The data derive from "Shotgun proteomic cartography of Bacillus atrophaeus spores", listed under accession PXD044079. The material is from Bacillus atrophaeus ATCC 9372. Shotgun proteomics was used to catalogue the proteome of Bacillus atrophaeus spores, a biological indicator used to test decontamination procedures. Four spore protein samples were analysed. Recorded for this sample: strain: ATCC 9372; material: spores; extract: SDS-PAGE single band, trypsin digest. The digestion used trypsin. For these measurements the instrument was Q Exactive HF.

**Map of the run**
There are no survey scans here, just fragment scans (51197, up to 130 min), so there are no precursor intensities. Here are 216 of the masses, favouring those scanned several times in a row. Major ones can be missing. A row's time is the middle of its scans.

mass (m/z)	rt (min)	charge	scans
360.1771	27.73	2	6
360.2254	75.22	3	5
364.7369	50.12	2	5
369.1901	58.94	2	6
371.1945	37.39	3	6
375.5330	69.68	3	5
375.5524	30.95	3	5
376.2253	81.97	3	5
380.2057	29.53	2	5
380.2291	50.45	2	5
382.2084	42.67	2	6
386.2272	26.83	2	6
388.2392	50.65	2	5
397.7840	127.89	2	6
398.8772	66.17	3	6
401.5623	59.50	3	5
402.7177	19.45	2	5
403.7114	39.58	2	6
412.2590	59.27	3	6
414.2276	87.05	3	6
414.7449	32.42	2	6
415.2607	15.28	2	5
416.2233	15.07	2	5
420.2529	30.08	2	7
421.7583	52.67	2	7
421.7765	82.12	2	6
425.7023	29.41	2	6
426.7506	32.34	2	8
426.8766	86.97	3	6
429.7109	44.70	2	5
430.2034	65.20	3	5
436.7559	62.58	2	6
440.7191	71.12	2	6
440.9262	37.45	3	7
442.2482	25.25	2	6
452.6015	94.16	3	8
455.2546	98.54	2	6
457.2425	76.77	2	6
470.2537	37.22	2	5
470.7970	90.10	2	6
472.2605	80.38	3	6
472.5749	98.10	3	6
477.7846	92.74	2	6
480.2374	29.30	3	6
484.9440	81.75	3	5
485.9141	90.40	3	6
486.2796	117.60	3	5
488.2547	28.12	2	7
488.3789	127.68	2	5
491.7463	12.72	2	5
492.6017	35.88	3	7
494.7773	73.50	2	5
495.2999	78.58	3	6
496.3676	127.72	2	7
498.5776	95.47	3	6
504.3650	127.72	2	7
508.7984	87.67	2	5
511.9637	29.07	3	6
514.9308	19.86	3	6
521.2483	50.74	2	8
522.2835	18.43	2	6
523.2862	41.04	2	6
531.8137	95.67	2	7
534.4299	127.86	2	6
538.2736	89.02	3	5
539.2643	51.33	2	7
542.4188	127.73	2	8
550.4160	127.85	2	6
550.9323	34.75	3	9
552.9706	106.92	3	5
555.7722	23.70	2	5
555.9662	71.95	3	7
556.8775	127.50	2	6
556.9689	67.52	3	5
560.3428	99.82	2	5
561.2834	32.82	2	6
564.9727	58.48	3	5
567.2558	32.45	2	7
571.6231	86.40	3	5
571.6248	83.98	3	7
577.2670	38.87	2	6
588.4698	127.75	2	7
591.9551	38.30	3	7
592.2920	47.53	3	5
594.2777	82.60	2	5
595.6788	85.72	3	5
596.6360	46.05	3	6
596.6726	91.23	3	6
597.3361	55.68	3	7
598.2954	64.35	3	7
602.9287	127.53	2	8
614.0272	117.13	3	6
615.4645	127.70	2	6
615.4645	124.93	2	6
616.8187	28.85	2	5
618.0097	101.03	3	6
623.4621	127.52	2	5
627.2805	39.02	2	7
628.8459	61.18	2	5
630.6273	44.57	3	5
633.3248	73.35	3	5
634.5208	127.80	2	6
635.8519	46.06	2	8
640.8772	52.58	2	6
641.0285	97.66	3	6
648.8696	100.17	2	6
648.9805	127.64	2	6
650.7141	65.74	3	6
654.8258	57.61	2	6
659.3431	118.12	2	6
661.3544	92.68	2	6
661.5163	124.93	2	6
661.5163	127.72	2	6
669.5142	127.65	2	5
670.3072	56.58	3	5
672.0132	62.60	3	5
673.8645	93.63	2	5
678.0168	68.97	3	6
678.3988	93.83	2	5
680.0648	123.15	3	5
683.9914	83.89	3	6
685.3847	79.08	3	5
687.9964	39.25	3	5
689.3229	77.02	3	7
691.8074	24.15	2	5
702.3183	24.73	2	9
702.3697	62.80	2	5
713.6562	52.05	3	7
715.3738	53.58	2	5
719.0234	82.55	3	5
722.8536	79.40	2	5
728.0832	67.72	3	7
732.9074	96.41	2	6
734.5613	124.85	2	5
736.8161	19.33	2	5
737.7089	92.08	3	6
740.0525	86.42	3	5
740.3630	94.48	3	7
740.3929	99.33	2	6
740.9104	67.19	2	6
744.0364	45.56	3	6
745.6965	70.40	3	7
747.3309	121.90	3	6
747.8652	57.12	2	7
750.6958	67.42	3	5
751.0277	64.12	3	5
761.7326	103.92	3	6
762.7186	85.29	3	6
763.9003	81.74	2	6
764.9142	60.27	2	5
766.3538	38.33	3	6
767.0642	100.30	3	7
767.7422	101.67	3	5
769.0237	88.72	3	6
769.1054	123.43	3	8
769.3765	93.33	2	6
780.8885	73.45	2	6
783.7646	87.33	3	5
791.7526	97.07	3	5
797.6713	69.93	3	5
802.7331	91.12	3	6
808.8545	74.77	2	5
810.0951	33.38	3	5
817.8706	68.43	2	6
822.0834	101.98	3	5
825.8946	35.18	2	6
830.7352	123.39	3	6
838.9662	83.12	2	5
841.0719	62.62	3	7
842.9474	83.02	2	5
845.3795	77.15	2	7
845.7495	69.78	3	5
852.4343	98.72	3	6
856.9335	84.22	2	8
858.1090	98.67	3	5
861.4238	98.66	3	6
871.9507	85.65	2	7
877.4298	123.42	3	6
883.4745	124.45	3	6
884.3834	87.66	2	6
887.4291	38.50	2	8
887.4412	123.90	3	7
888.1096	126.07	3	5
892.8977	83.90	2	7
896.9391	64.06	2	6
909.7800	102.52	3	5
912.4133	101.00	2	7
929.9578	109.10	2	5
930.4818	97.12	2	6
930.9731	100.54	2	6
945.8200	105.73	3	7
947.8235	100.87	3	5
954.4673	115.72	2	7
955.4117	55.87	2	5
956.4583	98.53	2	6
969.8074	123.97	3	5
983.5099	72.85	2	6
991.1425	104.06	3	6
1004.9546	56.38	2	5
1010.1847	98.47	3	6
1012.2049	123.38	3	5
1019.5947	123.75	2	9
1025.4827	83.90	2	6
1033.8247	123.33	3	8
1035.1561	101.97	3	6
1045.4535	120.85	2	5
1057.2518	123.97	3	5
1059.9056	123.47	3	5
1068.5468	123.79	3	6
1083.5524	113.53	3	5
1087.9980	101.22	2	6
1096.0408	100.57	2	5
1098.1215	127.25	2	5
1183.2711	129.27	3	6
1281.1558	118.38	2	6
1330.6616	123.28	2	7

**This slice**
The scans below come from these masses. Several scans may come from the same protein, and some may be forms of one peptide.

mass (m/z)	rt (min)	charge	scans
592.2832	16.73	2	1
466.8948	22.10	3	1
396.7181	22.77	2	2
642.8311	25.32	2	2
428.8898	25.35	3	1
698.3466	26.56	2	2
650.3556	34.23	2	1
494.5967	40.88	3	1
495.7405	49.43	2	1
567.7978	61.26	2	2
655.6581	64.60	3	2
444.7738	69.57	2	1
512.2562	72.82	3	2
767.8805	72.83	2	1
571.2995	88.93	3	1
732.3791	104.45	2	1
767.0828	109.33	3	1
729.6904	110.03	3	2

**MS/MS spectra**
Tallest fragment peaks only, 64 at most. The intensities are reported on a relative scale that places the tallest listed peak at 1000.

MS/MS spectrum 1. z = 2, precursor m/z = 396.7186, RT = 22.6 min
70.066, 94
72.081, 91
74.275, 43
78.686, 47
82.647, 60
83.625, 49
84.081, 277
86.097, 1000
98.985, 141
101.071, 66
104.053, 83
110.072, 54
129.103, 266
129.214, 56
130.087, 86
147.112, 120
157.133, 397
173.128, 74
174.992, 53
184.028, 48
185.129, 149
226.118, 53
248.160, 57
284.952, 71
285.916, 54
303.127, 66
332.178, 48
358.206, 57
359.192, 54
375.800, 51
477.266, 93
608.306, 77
Peptide call: LAMTQTK (prob. 98%)
Assigned peaks:
imm(L/I): 86.097
a2: 157.133
imm(K-NH3): 84.081
y1-H2O: 129.103
b2: 185.129
y1: 147.112
y4: 477.266
y1-NH3: 130.087
imm(M): 104.053
y5: 608.306
imm(Q): 101.071
y2: 248.160
y3-H2O: 358.206
y3-NH3: 359.192

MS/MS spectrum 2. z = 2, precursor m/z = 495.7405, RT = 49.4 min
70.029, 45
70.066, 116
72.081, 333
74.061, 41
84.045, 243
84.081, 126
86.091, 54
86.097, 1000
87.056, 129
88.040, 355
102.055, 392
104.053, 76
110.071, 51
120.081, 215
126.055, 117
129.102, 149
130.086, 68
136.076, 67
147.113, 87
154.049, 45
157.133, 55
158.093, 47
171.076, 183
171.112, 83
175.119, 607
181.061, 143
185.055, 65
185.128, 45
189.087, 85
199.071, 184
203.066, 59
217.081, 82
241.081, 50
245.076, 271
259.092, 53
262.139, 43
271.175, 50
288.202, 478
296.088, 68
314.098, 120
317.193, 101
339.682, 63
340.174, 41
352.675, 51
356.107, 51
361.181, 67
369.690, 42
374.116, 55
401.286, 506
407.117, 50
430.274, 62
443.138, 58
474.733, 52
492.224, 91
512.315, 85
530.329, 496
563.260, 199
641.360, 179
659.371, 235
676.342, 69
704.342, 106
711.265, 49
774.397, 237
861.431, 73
Peptide call: ESDEELLR (prob. 99%)
Assigned peaks:
imm(L/I): 86.097
y1: 175.119
y3: 401.286
y4: 530.329
y2: 288.202
a1: 102.055
imm(D): 88.040
internal DE: 245.076
imm(E-H2O): 84.045
y6: 774.397
y5: 659.371
b2-H2O: 199.071
y5-H2O: 641.360
b3-H2O: 314.098
a2: 189.087
y4-H2O: 512.315
b2: 217.081
y7: 861.431
internal SD-H2O: 185.055
internal SD: 203.066
b4-H2O: 443.138
internal DEE: 374.116
internal EE: 259.092
internal DEE-H2O: 356.107
internal EE-H2O: 241.081
y2-NH3: 271.175
y1-NH3: 158.093
Further peaks fit a co-eluting peptide: EHNDTNVLAMGER [z=3] - y3 361.181, y4 492.224, y5 563.260, y6 676.342, b6 711.265

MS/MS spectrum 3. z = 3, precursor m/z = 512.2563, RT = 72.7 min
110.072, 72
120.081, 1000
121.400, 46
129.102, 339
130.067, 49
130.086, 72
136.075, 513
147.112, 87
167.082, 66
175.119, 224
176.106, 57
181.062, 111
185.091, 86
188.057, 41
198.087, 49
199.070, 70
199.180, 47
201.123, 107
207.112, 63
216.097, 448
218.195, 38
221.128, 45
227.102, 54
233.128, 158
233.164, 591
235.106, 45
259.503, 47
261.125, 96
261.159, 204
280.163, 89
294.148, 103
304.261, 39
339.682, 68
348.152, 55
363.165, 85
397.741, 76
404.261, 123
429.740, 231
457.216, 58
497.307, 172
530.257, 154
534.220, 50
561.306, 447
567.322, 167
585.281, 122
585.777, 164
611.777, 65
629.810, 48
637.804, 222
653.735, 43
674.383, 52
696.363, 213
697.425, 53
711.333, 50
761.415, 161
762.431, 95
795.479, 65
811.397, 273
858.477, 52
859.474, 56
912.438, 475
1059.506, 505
Peptide call: LFSQFTDEYTKR (prob. 99%)
Assigned peaks:
imm(F): 120.081
a2: 233.164
imm(Y): 136.075
y8: 1059.506
y7: 912.438
internal SQ: 216.097
y6: 811.397
y1: 175.119
y10^2: 637.804
y5: 696.363
b2: 261.159
y4: 567.322
y9-NH3^2: 585.777
y8^2: 530.257
y3: 404.261
y9-H2O^2: 585.281
internal FSQ: 363.165
y5-H2O^2: 339.682
internal FS-CO: 207.112
y11^2: 711.333
internal SQ-H2O: 198.087
internal FS: 235.106
Further peaks fit a co-eluting peptide: YPSLPGIM(+15.99)K [z=2] - y1 147.112, y2 294.148, b3 348.152, y5 561.306, y6 674.383, y7 761.415, y8 858.477

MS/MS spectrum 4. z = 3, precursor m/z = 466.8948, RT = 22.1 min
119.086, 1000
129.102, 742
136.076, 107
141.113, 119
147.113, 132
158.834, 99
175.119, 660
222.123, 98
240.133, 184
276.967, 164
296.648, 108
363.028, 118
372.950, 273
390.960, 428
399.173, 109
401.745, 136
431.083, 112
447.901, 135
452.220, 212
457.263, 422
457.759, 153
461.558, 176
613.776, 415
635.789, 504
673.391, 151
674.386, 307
Peptide call: KKADSMGDDIYR (prob. 90%)
Assigned peaks:
b2^2: 129.102
y1: 175.119
y11^2: 635.789
imm(Y): 136.076

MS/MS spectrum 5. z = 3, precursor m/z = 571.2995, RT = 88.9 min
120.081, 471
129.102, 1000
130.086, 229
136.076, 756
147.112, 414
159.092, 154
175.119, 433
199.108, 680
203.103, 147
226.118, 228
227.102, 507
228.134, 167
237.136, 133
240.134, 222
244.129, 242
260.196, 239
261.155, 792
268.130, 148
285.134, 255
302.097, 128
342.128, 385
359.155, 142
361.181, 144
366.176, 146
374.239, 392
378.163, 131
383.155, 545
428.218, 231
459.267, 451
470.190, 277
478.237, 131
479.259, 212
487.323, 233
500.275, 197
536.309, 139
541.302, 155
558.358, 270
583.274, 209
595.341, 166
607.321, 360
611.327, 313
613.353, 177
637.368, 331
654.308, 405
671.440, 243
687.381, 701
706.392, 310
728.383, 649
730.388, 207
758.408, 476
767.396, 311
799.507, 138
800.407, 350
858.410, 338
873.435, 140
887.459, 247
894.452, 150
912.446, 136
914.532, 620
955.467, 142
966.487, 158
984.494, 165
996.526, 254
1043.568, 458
Peptide call: KLEEIDPSYTFEIK (prob. 99%)
Assigned peaks:
y1-H2O: 129.102
imm(Y): 136.076
b6: 728.383
imm(F): 120.081
y1: 147.112
y6: 800.407
y7: 887.459
y2: 260.196
y1-NH3: 130.086
b4: 500.275
b5: 613.353
b5-H2O: 595.341
y8: 984.494
y8-H2O: 966.487
b8-H2O: 894.452
y4: 536.309
internal TFE: 378.163

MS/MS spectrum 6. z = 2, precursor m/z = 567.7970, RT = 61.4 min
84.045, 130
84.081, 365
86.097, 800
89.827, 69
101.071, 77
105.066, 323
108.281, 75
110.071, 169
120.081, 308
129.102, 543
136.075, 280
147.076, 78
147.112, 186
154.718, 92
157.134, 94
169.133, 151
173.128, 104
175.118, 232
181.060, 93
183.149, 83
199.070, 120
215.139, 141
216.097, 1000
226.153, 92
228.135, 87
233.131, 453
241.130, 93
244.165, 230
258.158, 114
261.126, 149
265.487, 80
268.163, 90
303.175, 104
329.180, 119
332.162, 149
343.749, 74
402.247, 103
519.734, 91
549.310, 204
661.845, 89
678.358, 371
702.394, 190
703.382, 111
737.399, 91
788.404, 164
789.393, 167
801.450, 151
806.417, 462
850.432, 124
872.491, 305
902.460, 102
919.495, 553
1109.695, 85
Peptide call: SQLQEFVQR (prob. 99%)
Assigned peaks:
b2: 216.097
imm(L/I): 86.097
y7: 919.495
y6: 806.417
y5: 678.358
imm(F): 120.081
y1: 175.118
y4: 549.310
y6-NH3: 789.393
y6-H2O: 788.404
imm(E-H2O): 84.045
b2-NH3: 199.070
b3: 329.180
y2: 303.175
y3: 402.247
y7-NH3: 902.460
internal VQ: 228.135
imm(Q): 101.071

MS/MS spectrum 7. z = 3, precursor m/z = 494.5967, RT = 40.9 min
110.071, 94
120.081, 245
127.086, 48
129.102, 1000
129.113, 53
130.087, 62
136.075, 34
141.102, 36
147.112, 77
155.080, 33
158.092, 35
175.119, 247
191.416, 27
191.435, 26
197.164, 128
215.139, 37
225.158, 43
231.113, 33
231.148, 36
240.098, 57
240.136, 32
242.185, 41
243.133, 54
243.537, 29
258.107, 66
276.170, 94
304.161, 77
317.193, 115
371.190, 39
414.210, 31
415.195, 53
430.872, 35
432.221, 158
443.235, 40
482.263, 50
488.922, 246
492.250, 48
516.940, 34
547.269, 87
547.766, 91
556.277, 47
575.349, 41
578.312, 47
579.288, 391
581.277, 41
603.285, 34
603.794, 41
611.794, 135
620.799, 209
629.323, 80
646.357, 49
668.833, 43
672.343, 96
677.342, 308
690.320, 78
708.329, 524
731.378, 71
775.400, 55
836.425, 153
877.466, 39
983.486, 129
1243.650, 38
Peptide call: KIEQFKEFQER (prob. 99%)
Assigned peaks:
y5: 708.329
y4: 579.288
y10^2: 677.342
y1: 175.119
p-NH3^3: 488.922
imm(F): 120.081
y9^2: 620.799
y3: 432.221
y6: 836.425
y9-H2O^2: 611.794
y7: 983.486
internal FK: 276.170
y8-NH3^2: 547.766
y8-H2O^2: 547.269
b5-NH3: 629.323
y5-H2O: 690.320
y2: 304.161
internal EQ: 258.107
internal EQ-H2O: 240.098
internal IE: 243.133
imm(R): 129.113
y3-NH3: 415.195
b4-NH3: 482.263
b5: 646.357
y7^2: 492.250
y8^2: 556.277
b2-NH3: 225.158
y10-NH3^2: 668.833
b2: 242.185
y8^3: 371.190
internal IE-CO: 215.139
y1-NH3: 158.092
y3-H2O: 414.210

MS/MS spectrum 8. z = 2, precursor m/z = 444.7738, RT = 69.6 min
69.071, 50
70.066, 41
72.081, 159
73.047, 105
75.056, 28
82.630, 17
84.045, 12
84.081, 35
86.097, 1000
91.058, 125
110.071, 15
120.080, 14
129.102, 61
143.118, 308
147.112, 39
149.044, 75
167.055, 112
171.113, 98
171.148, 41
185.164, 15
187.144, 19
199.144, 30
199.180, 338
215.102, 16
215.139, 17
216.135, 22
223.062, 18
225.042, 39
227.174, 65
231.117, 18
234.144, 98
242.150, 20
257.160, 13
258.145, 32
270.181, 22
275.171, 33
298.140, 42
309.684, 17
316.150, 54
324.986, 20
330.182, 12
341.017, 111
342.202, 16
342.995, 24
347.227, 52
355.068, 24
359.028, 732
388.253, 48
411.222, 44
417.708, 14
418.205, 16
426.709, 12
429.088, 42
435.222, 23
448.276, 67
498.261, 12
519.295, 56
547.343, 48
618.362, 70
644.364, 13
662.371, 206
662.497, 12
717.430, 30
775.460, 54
Peptide call: ILDVTLSK (prob. 99%)
Assigned peaks:
imm(L/I): 86.097
a2: 199.180
y6: 662.371
imm(V): 72.081
y2: 234.144
y4: 448.276
b2: 227.174
y1-H2O: 129.102
y7: 775.460
internal DVT: 316.150
y3: 347.227
y5: 547.343
internal DVT-H2O: 298.140
y1: 147.112
imm(K-NH3): 84.081
y2-H2O: 216.135
internal TL-CO: 187.144
internal TL: 215.139
b3: 342.202
internal DV: 215.102
y6-H2O: 644.364

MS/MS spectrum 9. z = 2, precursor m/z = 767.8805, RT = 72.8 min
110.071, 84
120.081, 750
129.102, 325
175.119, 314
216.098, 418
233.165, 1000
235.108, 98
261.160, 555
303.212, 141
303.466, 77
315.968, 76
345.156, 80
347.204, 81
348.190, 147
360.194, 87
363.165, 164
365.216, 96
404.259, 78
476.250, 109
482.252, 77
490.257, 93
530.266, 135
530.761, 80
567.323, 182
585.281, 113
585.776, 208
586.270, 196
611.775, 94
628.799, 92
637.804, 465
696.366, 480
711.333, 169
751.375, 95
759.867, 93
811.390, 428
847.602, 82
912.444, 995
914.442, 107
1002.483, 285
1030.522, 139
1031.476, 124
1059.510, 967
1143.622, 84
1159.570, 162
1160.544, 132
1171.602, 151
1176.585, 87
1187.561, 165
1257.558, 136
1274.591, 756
Same neutral mass as scan 3, at another charge and at about the same time. Shared peaks include that scan's y4, y5, y6, y7, y8, y8^2, y10^2 and y11^2.
Peptide call: LFSQFTDEYTKR (prob. 99%)
Assigned peaks:
a2: 233.165
y7: 912.444
y8: 1059.510
y10: 1274.591
imm(F): 120.081
b2: 261.160
y5: 696.366
y10^2: 637.804
y6: 811.390
internal SQ: 216.098
y1: 175.119
y9-NH3^2: 585.776
y4: 567.323
y11^2: 711.333
y9: 1187.561
internal FSQ: 363.165
b3: 348.190
y2: 303.212
y10-NH3: 1257.558
y8^2: 530.266
y9-H2O^2: 585.281
b4: 476.250
internal FS: 235.108
y10-H2O^2: 628.799
internal FSQ-H2O: 345.156
y3: 404.259

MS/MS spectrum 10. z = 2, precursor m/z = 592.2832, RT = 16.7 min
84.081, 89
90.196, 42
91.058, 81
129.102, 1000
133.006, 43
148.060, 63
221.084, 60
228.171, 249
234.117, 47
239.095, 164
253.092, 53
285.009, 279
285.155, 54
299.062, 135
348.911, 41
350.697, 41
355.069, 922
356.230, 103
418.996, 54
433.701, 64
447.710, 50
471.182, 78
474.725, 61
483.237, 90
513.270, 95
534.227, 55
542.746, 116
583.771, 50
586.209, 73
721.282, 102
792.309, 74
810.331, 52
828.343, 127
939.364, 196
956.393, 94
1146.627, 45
Peptide call: VKQELDHDAE (prob. 99%)
Assigned peaks:
b2: 228.171
y8-NH3: 939.364
y7: 828.343
y9^2: 542.746
b3: 356.230
y8: 956.393
b8^2: 483.237
imm(K-NH3): 84.081
y4: 471.182
y5: 586.209
y1: 148.060
b8-NH3^2: 474.725
y7-H2O: 810.331
p-NH3^2: 583.771

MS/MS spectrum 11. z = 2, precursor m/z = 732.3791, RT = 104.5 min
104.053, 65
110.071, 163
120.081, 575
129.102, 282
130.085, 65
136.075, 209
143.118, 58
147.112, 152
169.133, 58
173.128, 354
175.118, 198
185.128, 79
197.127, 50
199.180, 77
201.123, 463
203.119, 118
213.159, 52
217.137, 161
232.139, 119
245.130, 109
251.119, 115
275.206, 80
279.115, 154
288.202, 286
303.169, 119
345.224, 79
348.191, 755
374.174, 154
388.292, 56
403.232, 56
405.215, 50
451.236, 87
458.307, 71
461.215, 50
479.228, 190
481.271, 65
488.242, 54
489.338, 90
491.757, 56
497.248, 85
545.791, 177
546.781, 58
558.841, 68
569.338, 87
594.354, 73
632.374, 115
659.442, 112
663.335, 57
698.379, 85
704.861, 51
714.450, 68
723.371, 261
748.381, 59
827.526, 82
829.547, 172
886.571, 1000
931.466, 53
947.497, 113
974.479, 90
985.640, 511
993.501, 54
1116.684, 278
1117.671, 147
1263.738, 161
Peptide call: no confident match
Part of the spectrum fits: SLFMVGGIGLTLKK [z=2] - y1 147.112, b2 201.123, y2 275.206, b3 348.191, y3 388.292, y4 489.338, y6 659.442, y8 829.547, y9 886.571, y10 985.640, y11 1116.684

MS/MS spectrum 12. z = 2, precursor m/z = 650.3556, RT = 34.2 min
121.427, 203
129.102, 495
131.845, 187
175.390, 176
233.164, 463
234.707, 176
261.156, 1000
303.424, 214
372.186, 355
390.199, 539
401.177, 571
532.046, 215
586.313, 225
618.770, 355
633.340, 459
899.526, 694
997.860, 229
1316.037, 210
Peptide call: REDPRDALISK (prob. 60%)
Assigned peaks:
y8: 899.526
b3: 401.177
y1-H2O: 129.102

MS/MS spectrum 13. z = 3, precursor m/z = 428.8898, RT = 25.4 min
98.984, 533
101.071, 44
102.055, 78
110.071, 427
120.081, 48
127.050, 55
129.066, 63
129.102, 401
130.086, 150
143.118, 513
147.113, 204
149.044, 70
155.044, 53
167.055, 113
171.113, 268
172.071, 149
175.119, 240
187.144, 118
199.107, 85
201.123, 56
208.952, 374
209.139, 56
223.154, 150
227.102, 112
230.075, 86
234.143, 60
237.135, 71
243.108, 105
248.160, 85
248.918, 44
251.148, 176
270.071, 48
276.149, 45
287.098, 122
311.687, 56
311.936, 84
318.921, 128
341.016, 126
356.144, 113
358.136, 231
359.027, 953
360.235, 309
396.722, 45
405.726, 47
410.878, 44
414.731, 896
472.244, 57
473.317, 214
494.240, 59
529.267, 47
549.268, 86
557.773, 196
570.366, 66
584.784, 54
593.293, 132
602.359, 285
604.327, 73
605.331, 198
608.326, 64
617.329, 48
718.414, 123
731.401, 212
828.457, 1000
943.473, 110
Peptide call: VAGNDPEEIGKR (prob. 99%)
Assigned peaks:
y7: 828.457
y7^2: 414.731
a2: 143.118
y3: 360.235
y5: 602.359
b2: 171.113
y1: 175.119
internal AGND: 358.136
y4: 473.317
y6: 731.401
y10^2: 557.773
internal GN: 172.071
y11^2: 593.293
internal GND: 287.098
internal PEE: 356.144
internal PE: 227.102
y8: 943.473
internal AGN: 243.108
internal ND: 230.075
y10-NH3^2: 549.268
internal PE-CO: 199.107
imm(E): 102.055
internal AG: 129.066
y8^2: 472.244
y11-NH3^2: 584.784
y7-H2O^2: 405.726
y9^2: 529.267
internal AG-CO: 101.071

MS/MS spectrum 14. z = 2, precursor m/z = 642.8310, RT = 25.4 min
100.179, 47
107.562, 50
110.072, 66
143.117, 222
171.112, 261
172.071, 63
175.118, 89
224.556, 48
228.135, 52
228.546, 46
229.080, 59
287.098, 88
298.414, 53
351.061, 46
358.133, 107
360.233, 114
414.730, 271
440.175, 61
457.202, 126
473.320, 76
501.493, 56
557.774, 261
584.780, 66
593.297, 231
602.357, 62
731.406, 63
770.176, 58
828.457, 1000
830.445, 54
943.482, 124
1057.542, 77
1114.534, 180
Same neutral mass as scan 13, at another charge and at about the same time. The peaks in common include that scan's y4, y5, y6, y7, y7^2, y8, y10^2 and y11^2.
Peptide call: VAGNDPEEIGKR (prob. 99%)
Assigned peaks:
y7: 828.457
y7^2: 414.730
b2: 171.112
y10^2: 557.774
y11^2: 593.297
a2: 143.117
y10: 1114.534
b5: 457.202
y8: 943.482
y3: 360.233
internal AGND: 358.133
y1: 175.118
internal GND: 287.098
y9: 1057.542
y4: 473.320
y11-NH3^2: 584.780
y6: 731.406
internal GN: 172.071
y5: 602.357
b5-NH3: 440.175
b3: 228.135

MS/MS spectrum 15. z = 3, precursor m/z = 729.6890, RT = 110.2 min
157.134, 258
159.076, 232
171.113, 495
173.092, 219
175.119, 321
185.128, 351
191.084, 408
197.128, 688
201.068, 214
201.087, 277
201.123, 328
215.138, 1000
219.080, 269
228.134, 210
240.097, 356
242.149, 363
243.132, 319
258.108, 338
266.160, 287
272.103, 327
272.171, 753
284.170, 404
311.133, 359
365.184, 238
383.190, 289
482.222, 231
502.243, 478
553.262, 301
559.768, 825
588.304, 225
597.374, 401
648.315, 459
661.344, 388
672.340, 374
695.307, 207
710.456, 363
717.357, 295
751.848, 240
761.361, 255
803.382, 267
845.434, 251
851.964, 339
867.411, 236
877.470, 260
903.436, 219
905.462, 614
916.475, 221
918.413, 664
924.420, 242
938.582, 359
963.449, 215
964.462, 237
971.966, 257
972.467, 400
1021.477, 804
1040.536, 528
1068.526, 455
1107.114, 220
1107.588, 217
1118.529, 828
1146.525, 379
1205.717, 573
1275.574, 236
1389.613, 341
Peptide call: EIEQALLNEDIDMAVHSMK as its M+1 isotope (prob. 99%)
Assigned peaks:
a2: 215.138
y8: 918.413
b9: 1040.536
y4: 502.243
y17^2: 972.467
y10: 1146.525
y6: 672.340
y12: 1389.613
b2: 243.132
b5-H2O: 553.262
y7: 803.382
y13^2: 751.848
y3: 365.184
y11: 1275.574
b4-H2O: 482.222
y17-H2O^2: 963.449
y12^2: 695.307

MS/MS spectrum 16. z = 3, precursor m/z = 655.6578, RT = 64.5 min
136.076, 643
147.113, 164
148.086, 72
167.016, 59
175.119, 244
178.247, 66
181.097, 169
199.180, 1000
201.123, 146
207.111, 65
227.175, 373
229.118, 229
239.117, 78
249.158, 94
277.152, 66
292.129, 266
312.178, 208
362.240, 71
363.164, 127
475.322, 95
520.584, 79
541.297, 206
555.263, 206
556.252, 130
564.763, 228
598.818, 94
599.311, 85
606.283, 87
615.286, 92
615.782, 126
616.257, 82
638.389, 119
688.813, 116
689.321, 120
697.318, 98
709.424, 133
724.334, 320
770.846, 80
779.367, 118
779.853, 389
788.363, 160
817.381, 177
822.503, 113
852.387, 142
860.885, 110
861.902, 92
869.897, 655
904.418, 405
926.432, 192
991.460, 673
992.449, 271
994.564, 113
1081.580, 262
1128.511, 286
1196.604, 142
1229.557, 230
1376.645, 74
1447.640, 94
Peptide call: LLYQAFTHSSYVNEHR (prob. 99%)
Assigned peaks:
a2: 199.180
y8: 991.460
y14^2: 869.897
imm(Y): 136.076
y7: 904.418
y13-NH3^2: 779.853
b2: 227.175
y12^2: 724.334
y9: 1128.511
internal YQ: 292.129
y1: 175.119
y10: 1229.557
y9^2: 564.763
y2: 312.178
y4: 555.263
y15^2: 926.432
y6: 817.381
y13^2: 788.363
y9-NH3^2: 556.252
internal YQA: 363.164
y10^2 M+1: 615.782
y13-H2O^2: 779.367
y11^2: 688.813
y14-H2O^2: 860.885
internal LY-CO: 249.158
y10^2: 615.286
y10-H2O^2: 606.283
y11: 1376.645
a3: 362.240
internal LY: 277.152

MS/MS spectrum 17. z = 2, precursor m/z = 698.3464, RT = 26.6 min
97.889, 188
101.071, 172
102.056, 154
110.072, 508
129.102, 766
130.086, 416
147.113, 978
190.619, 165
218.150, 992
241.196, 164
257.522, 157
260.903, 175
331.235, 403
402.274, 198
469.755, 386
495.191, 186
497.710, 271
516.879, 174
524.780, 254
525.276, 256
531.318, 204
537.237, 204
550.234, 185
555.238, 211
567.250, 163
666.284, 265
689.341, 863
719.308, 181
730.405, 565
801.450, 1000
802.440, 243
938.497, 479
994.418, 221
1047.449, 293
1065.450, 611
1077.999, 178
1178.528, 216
Peptide call: EAEQHAAQEALAK (prob. 99%)
Assigned peaks:
y8: 801.450
y2: 218.150
y1: 147.113
p-H2O^2: 689.341
y1-H2O: 129.102
b10: 1065.450
y7: 730.405
imm(H): 110.072
y9: 938.497
y1-NH3: 130.086
y3: 331.235
y9^2: 469.755
b10-H2O: 1047.449
b9^2: 497.710
b6: 666.284
y10-NH3^2: 525.276
y10-H2O^2: 524.780
b9: 994.418
b11: 1178.528
y5: 531.318
y4: 402.274
b7-H2O: 719.308
imm(Q): 101.071
a1: 102.056

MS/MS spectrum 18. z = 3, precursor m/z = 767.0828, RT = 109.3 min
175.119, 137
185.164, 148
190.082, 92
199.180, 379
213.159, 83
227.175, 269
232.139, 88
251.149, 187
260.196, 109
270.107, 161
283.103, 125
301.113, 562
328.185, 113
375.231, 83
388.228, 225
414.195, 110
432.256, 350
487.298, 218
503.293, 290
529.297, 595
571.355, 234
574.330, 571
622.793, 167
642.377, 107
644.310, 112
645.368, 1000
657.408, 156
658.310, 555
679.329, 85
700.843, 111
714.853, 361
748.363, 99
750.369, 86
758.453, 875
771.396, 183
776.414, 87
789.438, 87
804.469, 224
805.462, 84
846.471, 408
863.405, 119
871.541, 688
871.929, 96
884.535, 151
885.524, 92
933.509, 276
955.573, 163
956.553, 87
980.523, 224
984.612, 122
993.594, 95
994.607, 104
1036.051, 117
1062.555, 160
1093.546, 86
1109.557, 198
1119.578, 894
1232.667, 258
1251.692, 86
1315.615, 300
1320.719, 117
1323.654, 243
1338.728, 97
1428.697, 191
Peptide call: LHKLETEDYDAIILAAAGLSR (prob. 99%)
Assigned peaks:
y7: 645.368
y8: 758.453
y9: 871.541
y6: 574.330
b11^2: 658.310
internal II-CO: 199.180
b12^2: 714.853
y4: 432.256
b11: 1315.615
y5: 503.293
internal II: 227.175
b12: 1428.697
b2: 251.149
b13^2: 771.396
b10^2: 622.793
y1: 175.119
y10: 984.612
y3: 375.231

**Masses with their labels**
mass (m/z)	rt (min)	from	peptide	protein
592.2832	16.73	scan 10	VKQELDHDAE	hemC
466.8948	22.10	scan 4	KKADSMGDDIYR	Uncharacterized protein (A0ABM5LU02)
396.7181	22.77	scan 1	LAMTQTK	hemC
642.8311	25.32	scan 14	VAGNDPEEIGKR	hemC
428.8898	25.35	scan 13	VAGNDPEEIGKR	hemC
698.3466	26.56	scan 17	EAEQHAAQEALAK	rnc
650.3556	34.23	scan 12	REDPRDALISK (uncertain)	hemC, if the peptide is right
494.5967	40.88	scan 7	KIEQFKEFQER	rnc
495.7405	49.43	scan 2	ESDEELLR	hemC
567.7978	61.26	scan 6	SQLQEFVQR	rnc
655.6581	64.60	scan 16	LLYQAFTHSSYVNEHR	rnc
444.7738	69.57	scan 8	ILDVTLSK	hemC
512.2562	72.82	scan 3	LFSQFTDEYTKR	hemC
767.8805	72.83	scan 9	LFSQFTDEYTKR	hemC
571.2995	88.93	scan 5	KLEEIDPSYTFEIK	hemC
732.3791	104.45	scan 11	unlabelled	-
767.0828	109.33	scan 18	LHKLETEDYDAIILAAAGLSR	hemC
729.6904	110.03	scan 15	EIEQALLNEDIDMAVHSMK as its M+1 isotope	hemC

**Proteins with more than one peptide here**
- Scans 1, 2, 3, 5, 8, 9, 10, 13, 14, 15 and 18: 9 peptides of Porphobilinogen deaminase (hemC, A0ABM5LZL0). These scans cover residues 13-19, 24-37, 46-53, 63-81, 154-174, 206-225, 276-287 and 304-313 of its 313 residues. Scan 12 may belong here too.
- Scans 6, 7, 16 and 17: 4 peptides of Ribonuclease 3 (rnc, A0ABM5LW77). These scans cover residues 16-26, 36-51, 178-186 and 229-241 of its 249 residues.